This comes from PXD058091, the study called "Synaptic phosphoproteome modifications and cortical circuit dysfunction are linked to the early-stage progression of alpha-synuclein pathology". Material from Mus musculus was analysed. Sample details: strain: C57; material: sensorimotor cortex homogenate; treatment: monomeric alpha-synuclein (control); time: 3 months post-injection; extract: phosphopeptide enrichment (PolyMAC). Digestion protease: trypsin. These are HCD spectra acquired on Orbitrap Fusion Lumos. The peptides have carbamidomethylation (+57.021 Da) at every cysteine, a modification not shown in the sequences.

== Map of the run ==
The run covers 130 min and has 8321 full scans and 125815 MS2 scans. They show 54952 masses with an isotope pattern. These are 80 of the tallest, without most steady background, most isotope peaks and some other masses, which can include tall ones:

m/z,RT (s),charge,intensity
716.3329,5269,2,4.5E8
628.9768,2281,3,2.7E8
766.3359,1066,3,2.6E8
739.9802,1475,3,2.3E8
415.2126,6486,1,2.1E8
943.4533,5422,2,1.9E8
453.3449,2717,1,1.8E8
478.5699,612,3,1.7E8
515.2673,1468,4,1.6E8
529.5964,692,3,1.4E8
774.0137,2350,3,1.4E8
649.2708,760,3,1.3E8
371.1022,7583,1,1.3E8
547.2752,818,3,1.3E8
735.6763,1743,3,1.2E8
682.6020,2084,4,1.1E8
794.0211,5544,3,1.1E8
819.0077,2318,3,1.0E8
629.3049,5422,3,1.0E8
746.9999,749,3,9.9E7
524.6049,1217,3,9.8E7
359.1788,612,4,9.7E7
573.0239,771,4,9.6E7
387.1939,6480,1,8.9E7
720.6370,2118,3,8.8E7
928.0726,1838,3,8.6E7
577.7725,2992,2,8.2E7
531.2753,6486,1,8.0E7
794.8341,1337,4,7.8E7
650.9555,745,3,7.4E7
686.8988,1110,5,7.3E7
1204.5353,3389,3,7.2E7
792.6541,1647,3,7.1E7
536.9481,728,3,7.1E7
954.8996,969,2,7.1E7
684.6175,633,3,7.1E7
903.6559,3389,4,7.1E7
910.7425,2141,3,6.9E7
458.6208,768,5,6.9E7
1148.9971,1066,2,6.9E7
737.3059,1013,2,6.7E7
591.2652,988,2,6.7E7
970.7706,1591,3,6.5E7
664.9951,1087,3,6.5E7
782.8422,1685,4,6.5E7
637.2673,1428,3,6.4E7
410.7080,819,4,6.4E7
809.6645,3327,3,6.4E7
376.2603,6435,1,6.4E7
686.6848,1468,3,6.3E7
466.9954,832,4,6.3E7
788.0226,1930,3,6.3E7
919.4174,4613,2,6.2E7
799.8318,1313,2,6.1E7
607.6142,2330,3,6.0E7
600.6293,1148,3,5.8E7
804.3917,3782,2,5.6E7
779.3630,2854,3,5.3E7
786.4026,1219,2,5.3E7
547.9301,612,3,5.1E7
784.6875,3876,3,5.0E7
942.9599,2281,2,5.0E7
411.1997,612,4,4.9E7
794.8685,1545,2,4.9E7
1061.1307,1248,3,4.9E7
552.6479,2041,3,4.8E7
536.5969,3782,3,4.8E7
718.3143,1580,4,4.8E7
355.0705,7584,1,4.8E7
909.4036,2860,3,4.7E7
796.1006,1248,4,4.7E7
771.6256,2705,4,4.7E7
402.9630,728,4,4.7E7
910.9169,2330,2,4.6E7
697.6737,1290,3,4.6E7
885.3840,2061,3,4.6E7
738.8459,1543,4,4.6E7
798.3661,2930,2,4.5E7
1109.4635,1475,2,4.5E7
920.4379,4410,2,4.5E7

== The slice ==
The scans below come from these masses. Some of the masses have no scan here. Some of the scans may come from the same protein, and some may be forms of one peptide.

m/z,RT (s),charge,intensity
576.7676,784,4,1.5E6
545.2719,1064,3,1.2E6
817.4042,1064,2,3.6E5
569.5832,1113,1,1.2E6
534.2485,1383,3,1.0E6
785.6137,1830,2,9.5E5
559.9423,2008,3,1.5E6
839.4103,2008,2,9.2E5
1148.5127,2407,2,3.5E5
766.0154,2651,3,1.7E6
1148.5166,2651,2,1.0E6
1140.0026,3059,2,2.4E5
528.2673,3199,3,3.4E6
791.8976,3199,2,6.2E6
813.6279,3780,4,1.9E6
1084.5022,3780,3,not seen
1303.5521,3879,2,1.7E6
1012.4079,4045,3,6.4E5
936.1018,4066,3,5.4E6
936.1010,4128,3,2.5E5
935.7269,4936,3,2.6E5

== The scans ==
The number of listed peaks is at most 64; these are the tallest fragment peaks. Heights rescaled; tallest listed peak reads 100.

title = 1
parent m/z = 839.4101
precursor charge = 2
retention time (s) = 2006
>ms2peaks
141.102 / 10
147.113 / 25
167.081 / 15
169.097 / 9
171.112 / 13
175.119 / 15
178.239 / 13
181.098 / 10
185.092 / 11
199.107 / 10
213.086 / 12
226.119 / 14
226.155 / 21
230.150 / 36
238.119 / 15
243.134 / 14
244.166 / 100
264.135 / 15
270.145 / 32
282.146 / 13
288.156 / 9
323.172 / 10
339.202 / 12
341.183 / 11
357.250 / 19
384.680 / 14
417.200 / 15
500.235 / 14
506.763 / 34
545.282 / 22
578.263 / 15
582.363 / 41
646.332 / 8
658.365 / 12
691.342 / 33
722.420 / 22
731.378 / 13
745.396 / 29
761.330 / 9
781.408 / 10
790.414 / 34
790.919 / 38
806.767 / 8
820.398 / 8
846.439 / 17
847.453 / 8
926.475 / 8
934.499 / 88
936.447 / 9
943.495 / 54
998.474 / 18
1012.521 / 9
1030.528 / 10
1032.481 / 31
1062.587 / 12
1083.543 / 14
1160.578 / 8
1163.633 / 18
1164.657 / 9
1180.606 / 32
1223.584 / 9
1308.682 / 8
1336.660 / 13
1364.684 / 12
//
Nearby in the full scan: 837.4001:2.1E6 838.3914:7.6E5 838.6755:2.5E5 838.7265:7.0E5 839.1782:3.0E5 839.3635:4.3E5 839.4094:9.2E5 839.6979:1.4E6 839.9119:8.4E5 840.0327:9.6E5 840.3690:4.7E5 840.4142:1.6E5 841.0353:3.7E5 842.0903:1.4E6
Sequences that fit:
- SSIETKPDAS(ph)PQLPK [0.99]
From: Protein Aster-B (Gramd1b, Q80TI0)
Peaks accounted for:
mz,ion
244.166,y2
934.499,y9-H3PO4
582.363,y5
790.919,parent-H3PO4 2+ 13C
230.150,int TK
790.414,parent-H3PO4 2+
270.145,b3-H2O
1032.481,y9
147.113,y1
722.420,y7-H3PO4
226.155,y2-H2O
357.250,y3
1163.633,y11-H3PO4
998.474,b10-H3PO4
417.200,b4
243.134,int IE
500.235,b5-H2O
226.119,int PQ
1336.660,b13-H3PO4
1062.587,y10-H3PO4
339.202,int PQL
213.086,int PD
185.092,int PD-CO
341.183,int KPD
288.156,b3
1223.584,b12-H3PO4
820.398,y7
1160.578,y10

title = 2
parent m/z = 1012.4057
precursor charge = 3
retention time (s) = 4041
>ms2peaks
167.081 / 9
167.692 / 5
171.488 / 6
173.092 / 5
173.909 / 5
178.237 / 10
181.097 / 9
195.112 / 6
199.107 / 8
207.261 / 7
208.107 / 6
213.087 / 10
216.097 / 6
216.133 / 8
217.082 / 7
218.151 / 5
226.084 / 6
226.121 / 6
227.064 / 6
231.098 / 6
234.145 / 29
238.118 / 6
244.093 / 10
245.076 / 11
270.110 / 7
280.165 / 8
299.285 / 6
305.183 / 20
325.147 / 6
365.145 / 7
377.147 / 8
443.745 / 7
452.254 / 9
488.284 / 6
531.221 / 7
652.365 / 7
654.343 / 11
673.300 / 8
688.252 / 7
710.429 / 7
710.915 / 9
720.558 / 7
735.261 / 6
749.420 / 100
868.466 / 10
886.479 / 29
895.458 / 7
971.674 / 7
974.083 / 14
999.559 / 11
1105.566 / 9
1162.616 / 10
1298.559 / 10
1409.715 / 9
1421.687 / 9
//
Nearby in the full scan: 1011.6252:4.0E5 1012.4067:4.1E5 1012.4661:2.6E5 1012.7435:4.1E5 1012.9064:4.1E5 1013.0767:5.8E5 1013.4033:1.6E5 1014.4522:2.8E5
Sequences that fit:
- SGPTS(ph)DNEEEDDEEDGSYLHPSLFASK [0.30]
- SGPT(ph)SDNEEEDDEEDGSYLHPSLFASK [0.25]
- S(ph)GPTSDNEEEDDEEDGSYLHPSLFASK [0.20]
- SGPTSDNEEEDDEEDGS(ph)YLHPSLFASK [0.10]
Too few site-determining ions to place the modification firmly.
From: Splicing factor, suppressor of white-apricot homolog (Sfswap, Q3USH5)
Peaks accounted for under the best match:
mz,ion
749.420,y7
234.145,y2
886.479,y8
305.183,y3
999.559,y9
245.076,int ED
244.093,int NE
1162.616,y10
868.466,y8-H2O
1421.687,y13
181.097,int PT-H2O
452.254,y4
199.107,int PT
216.133,y2-H2O
652.365,y6
443.745,y8 2+
217.082,int ED-CO
226.084,int NE-H2O
325.147,b4-H2O
216.097,int NE-CO

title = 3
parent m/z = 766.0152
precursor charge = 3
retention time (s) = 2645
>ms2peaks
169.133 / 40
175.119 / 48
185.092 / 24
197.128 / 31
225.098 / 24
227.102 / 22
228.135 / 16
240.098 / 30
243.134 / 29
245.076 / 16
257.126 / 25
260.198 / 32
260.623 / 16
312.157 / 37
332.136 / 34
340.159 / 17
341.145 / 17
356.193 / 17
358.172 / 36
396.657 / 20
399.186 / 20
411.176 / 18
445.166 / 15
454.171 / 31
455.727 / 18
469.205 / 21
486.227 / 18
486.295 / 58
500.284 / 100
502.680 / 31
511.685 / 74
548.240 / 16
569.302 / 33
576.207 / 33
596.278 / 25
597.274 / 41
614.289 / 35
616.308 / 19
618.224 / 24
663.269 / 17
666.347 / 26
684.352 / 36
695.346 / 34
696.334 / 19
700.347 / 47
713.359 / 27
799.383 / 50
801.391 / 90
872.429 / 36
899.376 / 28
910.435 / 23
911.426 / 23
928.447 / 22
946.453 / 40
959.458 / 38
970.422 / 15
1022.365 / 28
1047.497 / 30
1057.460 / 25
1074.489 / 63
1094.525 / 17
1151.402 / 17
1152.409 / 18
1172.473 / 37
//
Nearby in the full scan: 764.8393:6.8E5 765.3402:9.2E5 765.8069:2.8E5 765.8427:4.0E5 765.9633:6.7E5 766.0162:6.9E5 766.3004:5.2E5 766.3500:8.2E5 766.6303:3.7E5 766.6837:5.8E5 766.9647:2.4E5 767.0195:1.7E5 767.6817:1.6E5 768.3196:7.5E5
Sequences that fit:
- QQTQQVQSPVDSATMS(ph)PVER [0.99]
From: RAS protein activator like 2 (Rasal2, E9PW37)
Peaks accounted for:
mz,ion
500.284,y4
801.391,y7-H3PO4
1074.489,y10-H3PO4
175.119,y1
700.347,y6-H3PO4
597.274,b5-NH3
169.133,int PV-CO
959.458,y9-H3PO4
1172.473,y10
312.157,int PVD
358.172,b3
872.429,y8-H3PO4
614.289,b5
695.346,b6-H2O
569.302,y5-H3PO4
197.128,int PV
240.098,b2-NH3
899.376,y7
713.359,b6
596.278,b5-H2O
257.126,b2
185.092,int SP
910.435,b8-H2O
911.426,b8-NH3
928.447,b8
469.205,b4-NH3
399.186,int SPVD
696.334,b6-NH3
486.227,b4
340.159,b3-H2O
341.145,b3-NH3
356.193,int QQV
228.135,int QV
970.422,y8

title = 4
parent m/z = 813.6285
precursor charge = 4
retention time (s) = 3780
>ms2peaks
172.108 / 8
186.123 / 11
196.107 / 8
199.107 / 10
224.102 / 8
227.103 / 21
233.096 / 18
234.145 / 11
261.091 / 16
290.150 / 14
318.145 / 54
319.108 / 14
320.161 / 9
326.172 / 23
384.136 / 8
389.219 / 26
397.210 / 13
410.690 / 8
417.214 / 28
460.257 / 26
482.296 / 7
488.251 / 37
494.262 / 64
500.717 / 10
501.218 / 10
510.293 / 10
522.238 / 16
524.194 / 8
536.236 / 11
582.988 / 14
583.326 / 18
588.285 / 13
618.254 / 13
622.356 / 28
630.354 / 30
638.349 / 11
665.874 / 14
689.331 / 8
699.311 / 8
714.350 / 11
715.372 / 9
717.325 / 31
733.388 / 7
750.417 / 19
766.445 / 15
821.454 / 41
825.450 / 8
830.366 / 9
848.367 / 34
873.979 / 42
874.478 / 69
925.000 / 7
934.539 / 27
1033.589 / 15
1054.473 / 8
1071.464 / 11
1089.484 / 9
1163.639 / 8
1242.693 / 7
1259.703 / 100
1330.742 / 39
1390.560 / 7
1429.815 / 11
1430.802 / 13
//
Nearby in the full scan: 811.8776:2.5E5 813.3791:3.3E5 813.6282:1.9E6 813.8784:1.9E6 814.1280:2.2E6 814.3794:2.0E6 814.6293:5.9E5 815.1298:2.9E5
Sequences that fit:
- MEGKGDVMSTACGT(ph)PGYVAPEVLAQKPYSK [0.40]
- MEGKGDVMS(ph)TACGTPGYVAPEVLAQKPYSK [0.30]
- MEGKGDVMST(ph)ACGTPGYVAPEVLAQKPYSK [0.30]
Too few site-determining ions to place the modification firmly.
From: calcium/calmodulin-dependent protein kinase (Camk1d, Q3UH04)
Peaks accounted for under the best match:
mz,ion
1259.703,y11
874.478,y16 2+ 13C
494.262,y4
318.145,int PGY
873.979,y16 2+
821.454,y7
1330.742,y12
488.251,int PGYVA
848.367,b8
717.325,b7
630.354,y11 2+
417.214,int PGYV
622.356,y5
934.539,y8
389.219,int KPY
326.172,int PEV
227.103,int PE
750.417,y6
583.326,y16 3+ 13C
233.096,a2
261.091,b2
582.988,y16 3+
665.874,y12 2+
618.254,b6
397.210,y3
186.123,int GK
234.145,y2
638.349,int PEVLAQ
1429.815,y13
510.293,int PEVLA
199.107,y3 2+
1089.484,b11-H2O
320.161,int GYV
689.331,a7
825.450,y15 2+
699.311,b7-H2O
733.388,y6-NH3

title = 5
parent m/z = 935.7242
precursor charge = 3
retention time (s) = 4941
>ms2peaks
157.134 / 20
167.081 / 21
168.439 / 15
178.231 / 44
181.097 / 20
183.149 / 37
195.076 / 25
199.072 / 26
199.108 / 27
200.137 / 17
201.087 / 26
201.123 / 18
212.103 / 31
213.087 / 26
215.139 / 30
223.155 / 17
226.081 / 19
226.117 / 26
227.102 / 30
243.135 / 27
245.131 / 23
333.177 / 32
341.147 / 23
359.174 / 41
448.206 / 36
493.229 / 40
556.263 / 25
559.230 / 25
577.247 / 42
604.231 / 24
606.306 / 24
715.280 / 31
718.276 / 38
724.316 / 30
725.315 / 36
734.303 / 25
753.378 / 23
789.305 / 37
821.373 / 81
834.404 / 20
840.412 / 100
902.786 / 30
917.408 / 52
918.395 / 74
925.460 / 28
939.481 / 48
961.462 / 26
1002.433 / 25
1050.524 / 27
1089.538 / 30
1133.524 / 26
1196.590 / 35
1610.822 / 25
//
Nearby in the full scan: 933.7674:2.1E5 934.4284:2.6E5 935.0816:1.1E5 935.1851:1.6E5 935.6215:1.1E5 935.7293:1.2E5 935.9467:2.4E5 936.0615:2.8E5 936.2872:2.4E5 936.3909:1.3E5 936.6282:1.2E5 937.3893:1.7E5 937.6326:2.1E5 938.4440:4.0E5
Sequences that fit:
- QPPS(ph)PQGS(ph)PEDDTLEQVSFLDSSGK [0.80]
- QPPS(ph)PQGSPEDDT(ph)LEQVSFLDSSGK [0.05]
- none of these [0.15]
Too few site-determining ions to place the modification firmly.
From: 480-kDa ankyrinG (Ank3, W6PPR4)
Peaks accounted for under the best match:
mz,ion
840.412,y8
939.481,y9
493.229,y5
1196.590,y11
715.280,b6
1050.524,y10-NH3
226.117,b2
606.306,y6
753.378,y7

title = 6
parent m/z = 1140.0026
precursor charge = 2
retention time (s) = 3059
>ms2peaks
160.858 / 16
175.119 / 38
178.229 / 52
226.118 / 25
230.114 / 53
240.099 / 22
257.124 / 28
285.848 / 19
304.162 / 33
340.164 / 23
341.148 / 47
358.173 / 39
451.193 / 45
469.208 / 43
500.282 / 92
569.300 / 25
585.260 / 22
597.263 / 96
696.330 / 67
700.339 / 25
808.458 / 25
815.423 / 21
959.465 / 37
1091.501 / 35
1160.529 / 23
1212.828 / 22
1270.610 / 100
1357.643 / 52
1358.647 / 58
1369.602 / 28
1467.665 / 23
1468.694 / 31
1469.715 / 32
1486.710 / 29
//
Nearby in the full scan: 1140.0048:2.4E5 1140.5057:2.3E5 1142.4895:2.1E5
Relative to scan 3, the neutral mass is about 17.03 Da lighter. Recurring here: scan 3's y1 and y4. Moved by the same mass: scan 3's b2 to 240.099, b3 to 341.148, b5 to 597.263, b6 to 696.330.
Sequences that fit:
- (pyro)-QQTQQVQSPVDSATMS(ph)PVER [0.99]
From: RAS protein activator like 2 (Rasal2, E9PW37)
Peaks accounted for:
mz,ion
1270.610,y12-H3PO4
597.263,b5
500.282,y4
696.330,b6
1358.647,y13-H3PO4 13C
230.114,int QT
1357.643,y13-H3PO4
341.148,b3
451.193,b4-H2O
469.208,b4
358.173,int QTQ
175.119,y1
959.465,y9-H3PO4
304.162,y2
257.124,int QQ
569.300,y5-H3PO4
700.339,y6-H3PO4
340.164,int QTQ-H2O
240.099,b2

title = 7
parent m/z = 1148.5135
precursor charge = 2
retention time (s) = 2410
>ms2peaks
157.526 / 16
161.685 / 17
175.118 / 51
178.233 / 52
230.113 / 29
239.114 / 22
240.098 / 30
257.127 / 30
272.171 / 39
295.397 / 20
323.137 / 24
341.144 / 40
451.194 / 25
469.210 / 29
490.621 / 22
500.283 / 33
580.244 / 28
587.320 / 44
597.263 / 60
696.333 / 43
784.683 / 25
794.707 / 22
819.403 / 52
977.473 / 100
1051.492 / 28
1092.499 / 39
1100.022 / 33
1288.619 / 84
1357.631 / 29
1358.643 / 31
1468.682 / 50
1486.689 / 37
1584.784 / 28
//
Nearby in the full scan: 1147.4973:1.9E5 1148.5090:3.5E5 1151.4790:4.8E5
The same neutral mass as scan 3, at another charge, but 4 min earlier. A modification may sit on another residue here, which would move the fragments between the two sites. Shared peaks include scan 3's b2, y1 and y4.
Sequences that fit:
- QQTQQVQS(ph)PVDSATMSPVER [0.90]
From: RAS protein activator like 2 (Rasal2, E9PW37)
Peaks accounted for:
mz,ion
977.473,y9
1288.619,y12
597.263,b5-NH3
819.403,y7
175.118,y1
587.320,y5
696.333,b6-NH3
341.144,b3-NH3
1092.499,y10
500.283,y4
1358.643,y13-H3PO4 13C
257.127,b2
240.098,b2-NH3
1357.631,y13-H3PO4
230.113,int QT
239.114,b2-H2O

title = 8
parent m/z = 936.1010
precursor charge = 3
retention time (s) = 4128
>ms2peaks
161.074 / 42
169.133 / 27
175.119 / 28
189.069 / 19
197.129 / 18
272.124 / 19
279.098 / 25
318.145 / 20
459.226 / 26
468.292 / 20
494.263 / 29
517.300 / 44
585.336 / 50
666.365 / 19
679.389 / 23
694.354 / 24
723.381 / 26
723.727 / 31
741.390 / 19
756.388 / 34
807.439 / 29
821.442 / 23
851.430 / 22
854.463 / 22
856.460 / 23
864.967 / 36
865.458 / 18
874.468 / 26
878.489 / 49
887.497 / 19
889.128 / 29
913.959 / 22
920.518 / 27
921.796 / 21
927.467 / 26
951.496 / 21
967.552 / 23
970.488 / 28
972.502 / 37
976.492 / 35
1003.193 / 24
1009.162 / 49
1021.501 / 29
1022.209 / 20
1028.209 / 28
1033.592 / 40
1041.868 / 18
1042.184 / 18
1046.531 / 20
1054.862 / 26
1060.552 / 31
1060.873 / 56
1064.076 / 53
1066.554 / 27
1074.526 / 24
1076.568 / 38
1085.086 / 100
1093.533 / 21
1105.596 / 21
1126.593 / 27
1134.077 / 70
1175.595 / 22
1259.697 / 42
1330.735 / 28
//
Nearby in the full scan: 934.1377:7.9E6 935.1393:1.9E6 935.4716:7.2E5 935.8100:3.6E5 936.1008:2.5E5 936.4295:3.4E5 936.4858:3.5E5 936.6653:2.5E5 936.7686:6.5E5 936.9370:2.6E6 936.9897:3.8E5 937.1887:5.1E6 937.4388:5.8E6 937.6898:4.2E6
Sequences that fit:
- GDVMSTACGTPGY(ph)VAPEVLAQKPYSK [0.80]
- none of these [0.20]
From: calcium/calmodulin-dependent protein kinase (Camk1d, Q3UH04), if the peptide is right
Peaks accounted for:
mz,ion
517.300,y9 2+
1259.697,y11
1033.592,y9
494.263,y4
1330.735,y12
821.442,y7
913.959,y16 2+
272.124,b3

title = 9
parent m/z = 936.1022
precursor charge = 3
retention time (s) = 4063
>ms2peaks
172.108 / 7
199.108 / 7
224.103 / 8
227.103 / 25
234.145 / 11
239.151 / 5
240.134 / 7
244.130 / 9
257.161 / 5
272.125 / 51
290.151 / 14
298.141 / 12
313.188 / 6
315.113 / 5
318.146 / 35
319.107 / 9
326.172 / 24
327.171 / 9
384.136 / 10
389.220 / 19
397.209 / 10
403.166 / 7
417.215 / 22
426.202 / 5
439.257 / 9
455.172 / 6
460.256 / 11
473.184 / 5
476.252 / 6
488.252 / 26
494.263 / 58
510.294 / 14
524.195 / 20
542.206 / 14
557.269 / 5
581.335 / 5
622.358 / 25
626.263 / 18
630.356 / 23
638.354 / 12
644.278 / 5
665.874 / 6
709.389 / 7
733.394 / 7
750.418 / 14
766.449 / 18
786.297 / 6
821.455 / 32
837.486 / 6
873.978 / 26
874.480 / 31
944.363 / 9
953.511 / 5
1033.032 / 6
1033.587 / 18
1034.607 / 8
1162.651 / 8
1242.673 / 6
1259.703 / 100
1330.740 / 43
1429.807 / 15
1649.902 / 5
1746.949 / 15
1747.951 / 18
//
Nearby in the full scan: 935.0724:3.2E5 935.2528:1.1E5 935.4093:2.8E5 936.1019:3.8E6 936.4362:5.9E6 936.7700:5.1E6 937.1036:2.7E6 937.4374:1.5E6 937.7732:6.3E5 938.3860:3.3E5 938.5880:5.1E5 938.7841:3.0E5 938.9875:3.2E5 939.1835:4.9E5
Sequences that fit:
- GDVMST(ph)ACGTPGYVAPEVLAQKPYSK [0.45]
- GDVMS(ph)TACGTPGYVAPEVLAQKPYSK [0.45]
- GDVMSTACGT(ph)PGYVAPEVLAQKPYSK [0.05]
Too few site-determining ions to place the modification firmly.
From: calcium/calmodulin-dependent protein kinase (Camk1d, Q3UH04)
Peaks accounted for under the best match:
mz,ion
1259.703,y11
494.263,y4
272.125,b3
1330.740,y12
318.146,int PGY
821.455,y7
874.480,y16 2+ 13C
488.252,int PGYVA
873.978,y16 2+
227.103,int PE
622.358,y5
326.172,int PEV
630.356,y11 2+
417.215,int PGYV
389.220,int KPY
1747.951,y16 13C
1746.949,y16
1429.807,y13
750.418,y6
510.294,int PEVLA
638.354,int PEVLAQ
298.141,int APE
234.145,y2
397.209,y3
439.257,int PEVL
244.130,a3
319.107,int CGT
1162.651,y10
199.108,y3 2+
733.394,y6-NH3
403.166,b4
665.874,y12 2+
1033.032,y19 2+
313.188,int LAQ
1242.673,y11-NH3
476.252,y4-H2O
257.161,int QK
644.278,b7-H3PO4
1649.902,y15

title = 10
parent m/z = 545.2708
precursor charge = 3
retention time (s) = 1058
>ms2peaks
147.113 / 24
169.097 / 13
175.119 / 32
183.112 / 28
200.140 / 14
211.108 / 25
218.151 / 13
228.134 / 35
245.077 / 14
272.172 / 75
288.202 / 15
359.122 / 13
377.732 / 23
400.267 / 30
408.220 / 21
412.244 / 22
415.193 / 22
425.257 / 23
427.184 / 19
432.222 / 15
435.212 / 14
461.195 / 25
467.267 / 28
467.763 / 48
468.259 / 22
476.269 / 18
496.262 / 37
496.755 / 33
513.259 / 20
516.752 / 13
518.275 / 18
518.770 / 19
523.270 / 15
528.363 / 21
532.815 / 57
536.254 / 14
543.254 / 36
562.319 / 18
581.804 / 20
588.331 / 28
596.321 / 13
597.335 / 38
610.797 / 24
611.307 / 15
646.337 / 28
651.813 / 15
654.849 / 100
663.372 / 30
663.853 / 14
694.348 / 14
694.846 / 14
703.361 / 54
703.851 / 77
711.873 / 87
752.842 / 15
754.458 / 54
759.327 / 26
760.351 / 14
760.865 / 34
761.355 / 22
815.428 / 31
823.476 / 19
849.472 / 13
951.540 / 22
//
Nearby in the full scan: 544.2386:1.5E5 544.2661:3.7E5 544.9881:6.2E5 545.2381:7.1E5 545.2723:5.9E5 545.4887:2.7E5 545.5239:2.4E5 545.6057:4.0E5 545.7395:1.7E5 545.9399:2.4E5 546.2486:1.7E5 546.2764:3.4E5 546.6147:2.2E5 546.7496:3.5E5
Sequences that fit:
- LNDELQS(ph)PEKKPR [0.99]
From: 480-kDa ankyrinG (Ank3, W6PPR4)
Peaks accounted for:
mz,ion
654.849,y11-H3PO4 2+
711.873,y12-H3PO4 2+
272.172,y2
532.815,y9-H3PO4 2+
754.458,y6
597.335,y10-H3PO4 2+
228.134,b2
760.865,y12 2+
175.119,y1
400.267,y3
211.108,b2-NH3
377.732,y6 2+
951.540,y8-H3PO4
412.244,y7-H3PO4 2+
528.363,y4
581.804,y9 2+
823.476,y7-H3PO4
476.269,y8-H3PO4 2+
245.077,int DE
200.140,a2
516.752,y8-NH3 2+
359.122,int NDE

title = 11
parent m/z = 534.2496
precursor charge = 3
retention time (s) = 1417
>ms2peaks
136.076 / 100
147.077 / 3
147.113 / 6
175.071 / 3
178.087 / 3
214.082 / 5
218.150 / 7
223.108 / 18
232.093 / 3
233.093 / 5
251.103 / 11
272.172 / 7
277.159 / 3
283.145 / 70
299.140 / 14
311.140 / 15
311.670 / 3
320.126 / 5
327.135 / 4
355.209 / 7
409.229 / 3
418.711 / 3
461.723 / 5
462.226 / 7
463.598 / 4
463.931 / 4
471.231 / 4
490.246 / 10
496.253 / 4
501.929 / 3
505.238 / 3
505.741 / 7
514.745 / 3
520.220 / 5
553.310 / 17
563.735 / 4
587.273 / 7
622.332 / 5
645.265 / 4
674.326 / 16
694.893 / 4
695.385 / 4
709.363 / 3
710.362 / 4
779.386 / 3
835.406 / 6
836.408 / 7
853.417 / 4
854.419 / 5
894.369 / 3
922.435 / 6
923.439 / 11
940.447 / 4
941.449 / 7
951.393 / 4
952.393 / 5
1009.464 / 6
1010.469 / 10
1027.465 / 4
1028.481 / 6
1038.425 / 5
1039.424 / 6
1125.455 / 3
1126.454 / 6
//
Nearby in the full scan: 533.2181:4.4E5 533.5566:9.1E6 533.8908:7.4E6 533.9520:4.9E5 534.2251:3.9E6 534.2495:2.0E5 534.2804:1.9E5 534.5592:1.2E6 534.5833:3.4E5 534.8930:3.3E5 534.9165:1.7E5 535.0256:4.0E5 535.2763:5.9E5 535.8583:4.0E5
Sequences that fit: no reliable match

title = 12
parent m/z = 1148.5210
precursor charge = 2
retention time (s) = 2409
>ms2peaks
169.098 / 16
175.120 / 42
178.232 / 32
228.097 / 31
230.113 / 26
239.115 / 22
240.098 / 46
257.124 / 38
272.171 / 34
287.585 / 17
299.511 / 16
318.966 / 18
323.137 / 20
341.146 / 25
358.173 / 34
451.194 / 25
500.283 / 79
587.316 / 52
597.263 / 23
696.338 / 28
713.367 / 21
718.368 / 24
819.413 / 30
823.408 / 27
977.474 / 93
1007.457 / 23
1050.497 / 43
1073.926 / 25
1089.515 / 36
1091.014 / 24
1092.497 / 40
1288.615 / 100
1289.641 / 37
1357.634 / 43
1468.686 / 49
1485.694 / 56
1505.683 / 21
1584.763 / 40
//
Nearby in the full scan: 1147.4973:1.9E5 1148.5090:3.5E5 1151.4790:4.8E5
Same neutral mass as scan 3, in a different charge state, but 4 min earlier. A modification may sit on another residue here, which would move the fragments between the two sites. Shared peaks include scan 3's b2, b3, b6, y1 and y4.
Sequences that fit:
- QQTQQVQS(ph)PVDSATMSPVER [0.99]
From: RAS protein activator like 2 (Rasal2, E9PW37)
Peaks accounted for:
mz,ion
1288.615,y12
977.474,y9
500.283,y4
1485.694,y14-H3PO4
587.316,y5
240.098,b2-NH3
1357.634,y13-H3PO4
175.120,y1
1092.497,y10
1584.763,y15-H3PO4
257.124,b2
358.173,b3
819.413,y7
696.338,b6-NH3
823.408,b7-H2O
230.113,int QT
341.146,b3-NH3
718.368,y6
597.263,b5-NH3
239.115,b2-H2O
713.367,b6

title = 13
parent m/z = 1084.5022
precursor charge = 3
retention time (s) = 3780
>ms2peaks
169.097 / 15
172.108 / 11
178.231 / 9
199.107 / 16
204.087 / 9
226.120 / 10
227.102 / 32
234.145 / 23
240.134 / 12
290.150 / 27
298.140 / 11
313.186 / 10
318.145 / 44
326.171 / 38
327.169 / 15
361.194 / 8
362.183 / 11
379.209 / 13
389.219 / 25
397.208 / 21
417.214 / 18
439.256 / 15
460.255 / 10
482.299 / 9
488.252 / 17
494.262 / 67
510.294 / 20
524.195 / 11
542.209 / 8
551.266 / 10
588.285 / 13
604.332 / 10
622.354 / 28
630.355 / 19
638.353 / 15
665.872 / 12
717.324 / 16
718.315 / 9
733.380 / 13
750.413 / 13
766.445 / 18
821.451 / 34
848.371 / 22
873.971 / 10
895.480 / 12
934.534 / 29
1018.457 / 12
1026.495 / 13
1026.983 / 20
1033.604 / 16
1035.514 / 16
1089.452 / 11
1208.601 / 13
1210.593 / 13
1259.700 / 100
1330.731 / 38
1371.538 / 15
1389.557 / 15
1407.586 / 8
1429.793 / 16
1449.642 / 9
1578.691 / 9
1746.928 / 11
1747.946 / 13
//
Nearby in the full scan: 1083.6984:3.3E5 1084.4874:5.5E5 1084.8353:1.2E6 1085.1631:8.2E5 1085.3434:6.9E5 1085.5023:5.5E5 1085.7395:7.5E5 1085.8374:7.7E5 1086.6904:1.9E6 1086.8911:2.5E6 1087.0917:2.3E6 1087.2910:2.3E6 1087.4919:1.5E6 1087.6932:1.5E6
Sequences that fit:
- MEGKGDVMSTACGT(ph)PGYVAPEVLAQKPYSK [0.45]
- MEGKGDVMS(ph)TACGTPGYVAPEVLAQKPYSK [0.25]
- MEGKGDVMST(ph)ACGTPGYVAPEVLAQKPYSK [0.20]
Too few site-determining ions to place the modification firmly.
From: calcium/calmodulin-dependent protein kinase (Camk1d, Q3UH04)
Peaks accounted for under the best match:
mz,ion
1259.700,y11
494.262,y4
318.145,int VMS
1330.731,y12
326.171,int PEV
821.451,y7
227.102,int PE
934.534,y8
622.354,y5
389.219,int KPY
234.145,y2
848.371,b8
397.208,y3
510.294,int PEVLA
630.355,y11 2+
417.214,int PGYV
488.252,int PGYVA
199.107,y3 2+
717.324,b7
1033.604,y9
1429.793,y13
169.097,int AP
439.256,int PEVL
638.353,int PEVLAQ
1747.946,y16 13C
733.380,y6-NH3
750.413,y6
665.872,y12 2+
298.140,int APE
1746.928,y16
313.186,int LAQ
873.971,y16 2+

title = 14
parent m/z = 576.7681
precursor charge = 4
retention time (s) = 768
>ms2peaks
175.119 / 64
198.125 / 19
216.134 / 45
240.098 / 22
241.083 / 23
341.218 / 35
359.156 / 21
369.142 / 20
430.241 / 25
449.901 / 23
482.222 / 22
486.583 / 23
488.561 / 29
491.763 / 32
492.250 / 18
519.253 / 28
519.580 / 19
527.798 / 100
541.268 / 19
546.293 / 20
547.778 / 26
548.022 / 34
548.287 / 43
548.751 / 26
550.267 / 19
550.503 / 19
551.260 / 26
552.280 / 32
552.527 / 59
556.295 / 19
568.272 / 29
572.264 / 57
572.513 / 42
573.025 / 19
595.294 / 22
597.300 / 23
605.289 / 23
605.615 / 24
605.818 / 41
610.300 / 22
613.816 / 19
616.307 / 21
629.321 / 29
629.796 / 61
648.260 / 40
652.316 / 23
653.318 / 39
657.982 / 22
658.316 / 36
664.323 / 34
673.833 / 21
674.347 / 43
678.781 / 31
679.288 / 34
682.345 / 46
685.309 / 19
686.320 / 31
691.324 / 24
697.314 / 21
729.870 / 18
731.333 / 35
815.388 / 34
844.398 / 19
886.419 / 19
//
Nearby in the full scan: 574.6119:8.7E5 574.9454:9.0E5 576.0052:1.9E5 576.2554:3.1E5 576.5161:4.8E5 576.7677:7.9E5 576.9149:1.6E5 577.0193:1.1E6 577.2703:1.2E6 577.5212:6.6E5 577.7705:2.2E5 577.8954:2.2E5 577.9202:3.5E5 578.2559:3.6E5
Sequences that fit: unknown

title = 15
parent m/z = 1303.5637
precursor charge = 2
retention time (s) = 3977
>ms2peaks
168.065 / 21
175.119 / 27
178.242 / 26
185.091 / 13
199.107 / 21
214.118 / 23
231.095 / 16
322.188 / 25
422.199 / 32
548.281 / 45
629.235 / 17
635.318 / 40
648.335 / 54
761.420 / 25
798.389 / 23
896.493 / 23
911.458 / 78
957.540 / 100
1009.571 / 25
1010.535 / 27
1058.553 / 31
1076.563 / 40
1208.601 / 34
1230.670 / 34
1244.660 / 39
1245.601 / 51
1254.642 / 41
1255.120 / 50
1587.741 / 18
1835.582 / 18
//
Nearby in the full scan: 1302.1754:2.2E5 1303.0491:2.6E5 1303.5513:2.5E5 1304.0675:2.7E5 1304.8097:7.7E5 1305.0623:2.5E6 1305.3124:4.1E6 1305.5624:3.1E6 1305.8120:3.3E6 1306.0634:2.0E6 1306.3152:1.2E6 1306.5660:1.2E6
Sequences that fit:
- NVTESSSFS(ph)GGDNPHVLYSPEFR [0.20]
- NVTESSS(ph)FSGGDNPHVLYSPEFR [0.20]
- NVTESS(ph)SFSGGDNPHVLYSPEFR [0.15]
- NVTES(ph)SSFSGGDNPHVLYSPEFR [0.15]
- none of these [0.30]
Too few site-determining ions to place the modification firmly.
From: Myelin-associated glycoprotein (Mag, P20917), if the peptide is right
Peaks accounted for under the best match:
mz,ion
911.458,y7
548.281,y4
635.318,y5
1244.660,y10
1010.535,y8
175.119,y1
322.188,y2
214.118,b2
798.389,y6
1587.741,y14

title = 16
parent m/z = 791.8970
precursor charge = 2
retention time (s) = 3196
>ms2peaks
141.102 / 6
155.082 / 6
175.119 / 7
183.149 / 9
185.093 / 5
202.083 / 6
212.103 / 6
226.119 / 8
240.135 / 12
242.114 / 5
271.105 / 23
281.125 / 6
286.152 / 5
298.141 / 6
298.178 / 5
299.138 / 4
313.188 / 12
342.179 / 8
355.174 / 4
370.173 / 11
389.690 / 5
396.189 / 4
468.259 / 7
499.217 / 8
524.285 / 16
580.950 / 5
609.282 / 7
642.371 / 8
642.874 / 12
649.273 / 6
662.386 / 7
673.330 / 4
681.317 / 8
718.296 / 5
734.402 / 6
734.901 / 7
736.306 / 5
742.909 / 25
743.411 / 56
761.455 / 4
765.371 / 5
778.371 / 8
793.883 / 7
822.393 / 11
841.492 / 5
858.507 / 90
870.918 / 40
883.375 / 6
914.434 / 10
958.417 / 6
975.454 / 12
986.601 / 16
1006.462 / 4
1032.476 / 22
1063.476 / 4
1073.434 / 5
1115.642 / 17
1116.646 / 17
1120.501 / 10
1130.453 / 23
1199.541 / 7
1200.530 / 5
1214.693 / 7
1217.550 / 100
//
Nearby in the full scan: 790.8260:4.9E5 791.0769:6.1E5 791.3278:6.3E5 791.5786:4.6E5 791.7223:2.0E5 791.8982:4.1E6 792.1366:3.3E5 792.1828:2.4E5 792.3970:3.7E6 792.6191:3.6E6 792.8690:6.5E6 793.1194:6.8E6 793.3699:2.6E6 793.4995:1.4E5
Sequences that fit:
- SNS(ph)VEKPVSSLLSR [0.95]
From: Ena/VASP-like protein (Evl, P70429)
Peaks accounted for:
mz,ion
858.507,y8
742.909,parent-H3PO4 2+
271.105,b3-H3PO4
1116.646,y10 13C
1115.642,y10
986.601,y9
370.173,b4-H3PO4
499.217,b5-H3PO4
642.371,y12-H3PO4 2+
662.386,y6
175.119,y1
202.083,b2
761.455,y7

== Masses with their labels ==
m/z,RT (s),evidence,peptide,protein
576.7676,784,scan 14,not assigned,-
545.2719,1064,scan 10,LNDELQS(ph)PEKKPR,Ank3
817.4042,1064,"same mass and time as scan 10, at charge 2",LNDELQS(ph)PEKKPR,Ank3
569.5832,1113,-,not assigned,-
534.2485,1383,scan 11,not assigned,-
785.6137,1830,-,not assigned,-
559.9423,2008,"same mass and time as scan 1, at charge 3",SSIETKPDAS(ph)PQLPK,Gramd1b
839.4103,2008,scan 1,SSIETKPDAS(ph)PQLPK,Gramd1b
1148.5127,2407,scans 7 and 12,QQTQQVQS(ph)PVDSATMSPVER,Rasal2
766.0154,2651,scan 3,QQTQQVQSPVDSATMS(ph)PVER,Rasal2
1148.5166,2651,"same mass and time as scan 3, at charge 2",QQTQQVQSPVDSATMS(ph)PVER,Rasal2
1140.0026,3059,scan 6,(pyro)-QQTQQVQSPVDSATMS(ph)PVER,Rasal2
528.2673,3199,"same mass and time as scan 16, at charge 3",SNS(ph)VEKPVSSLLSR,Evl
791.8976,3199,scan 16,SNS(ph)VEKPVSSLLSR,Evl
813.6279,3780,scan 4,MEGKGDVMSTACGT(ph)PGYVAPEVLAQKPYSK (site uncertain),Camk1d
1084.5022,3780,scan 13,MEGKGDVMSTACGT(ph)PGYVAPEVLAQKPYSK (site uncertain),Camk1d
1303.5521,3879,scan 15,NVTESSSFS(ph)GGDNPHVLYSPEFR (only a guess),"Mag, if the peptide is right"
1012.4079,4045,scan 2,SGPTS(ph)DNEEEDDEEDGSYLHPSLFASK (site uncertain),Sfswap
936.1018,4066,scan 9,GDVMST(ph)ACGTPGYVAPEVLAQKPYSK (site uncertain),Camk1d
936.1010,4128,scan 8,GDVMSTACGTPGY(ph)VAPEVLAQKPYSK (uncertain),"Camk1d, if the peptide is right"
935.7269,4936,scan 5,QPPS(ph)PQGS(ph)PEDDTLEQVSFLDSSGK (site uncertain),Ank3

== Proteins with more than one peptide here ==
- Scans 4, 9 and 13: 2 peptides of calcium/calmodulin-dependent protein kinase (Camk1d, Q3UH04). These scans cover residues 171-200 of its 362 residues. Scan 8 may belong here too.
- Scans 5 and 10: 2 peptides of 480-kDa ankyrinG (Ank3, W6PPR4). These scans cover residues 2592-2604 and 3120-3144 of its 4332 residues.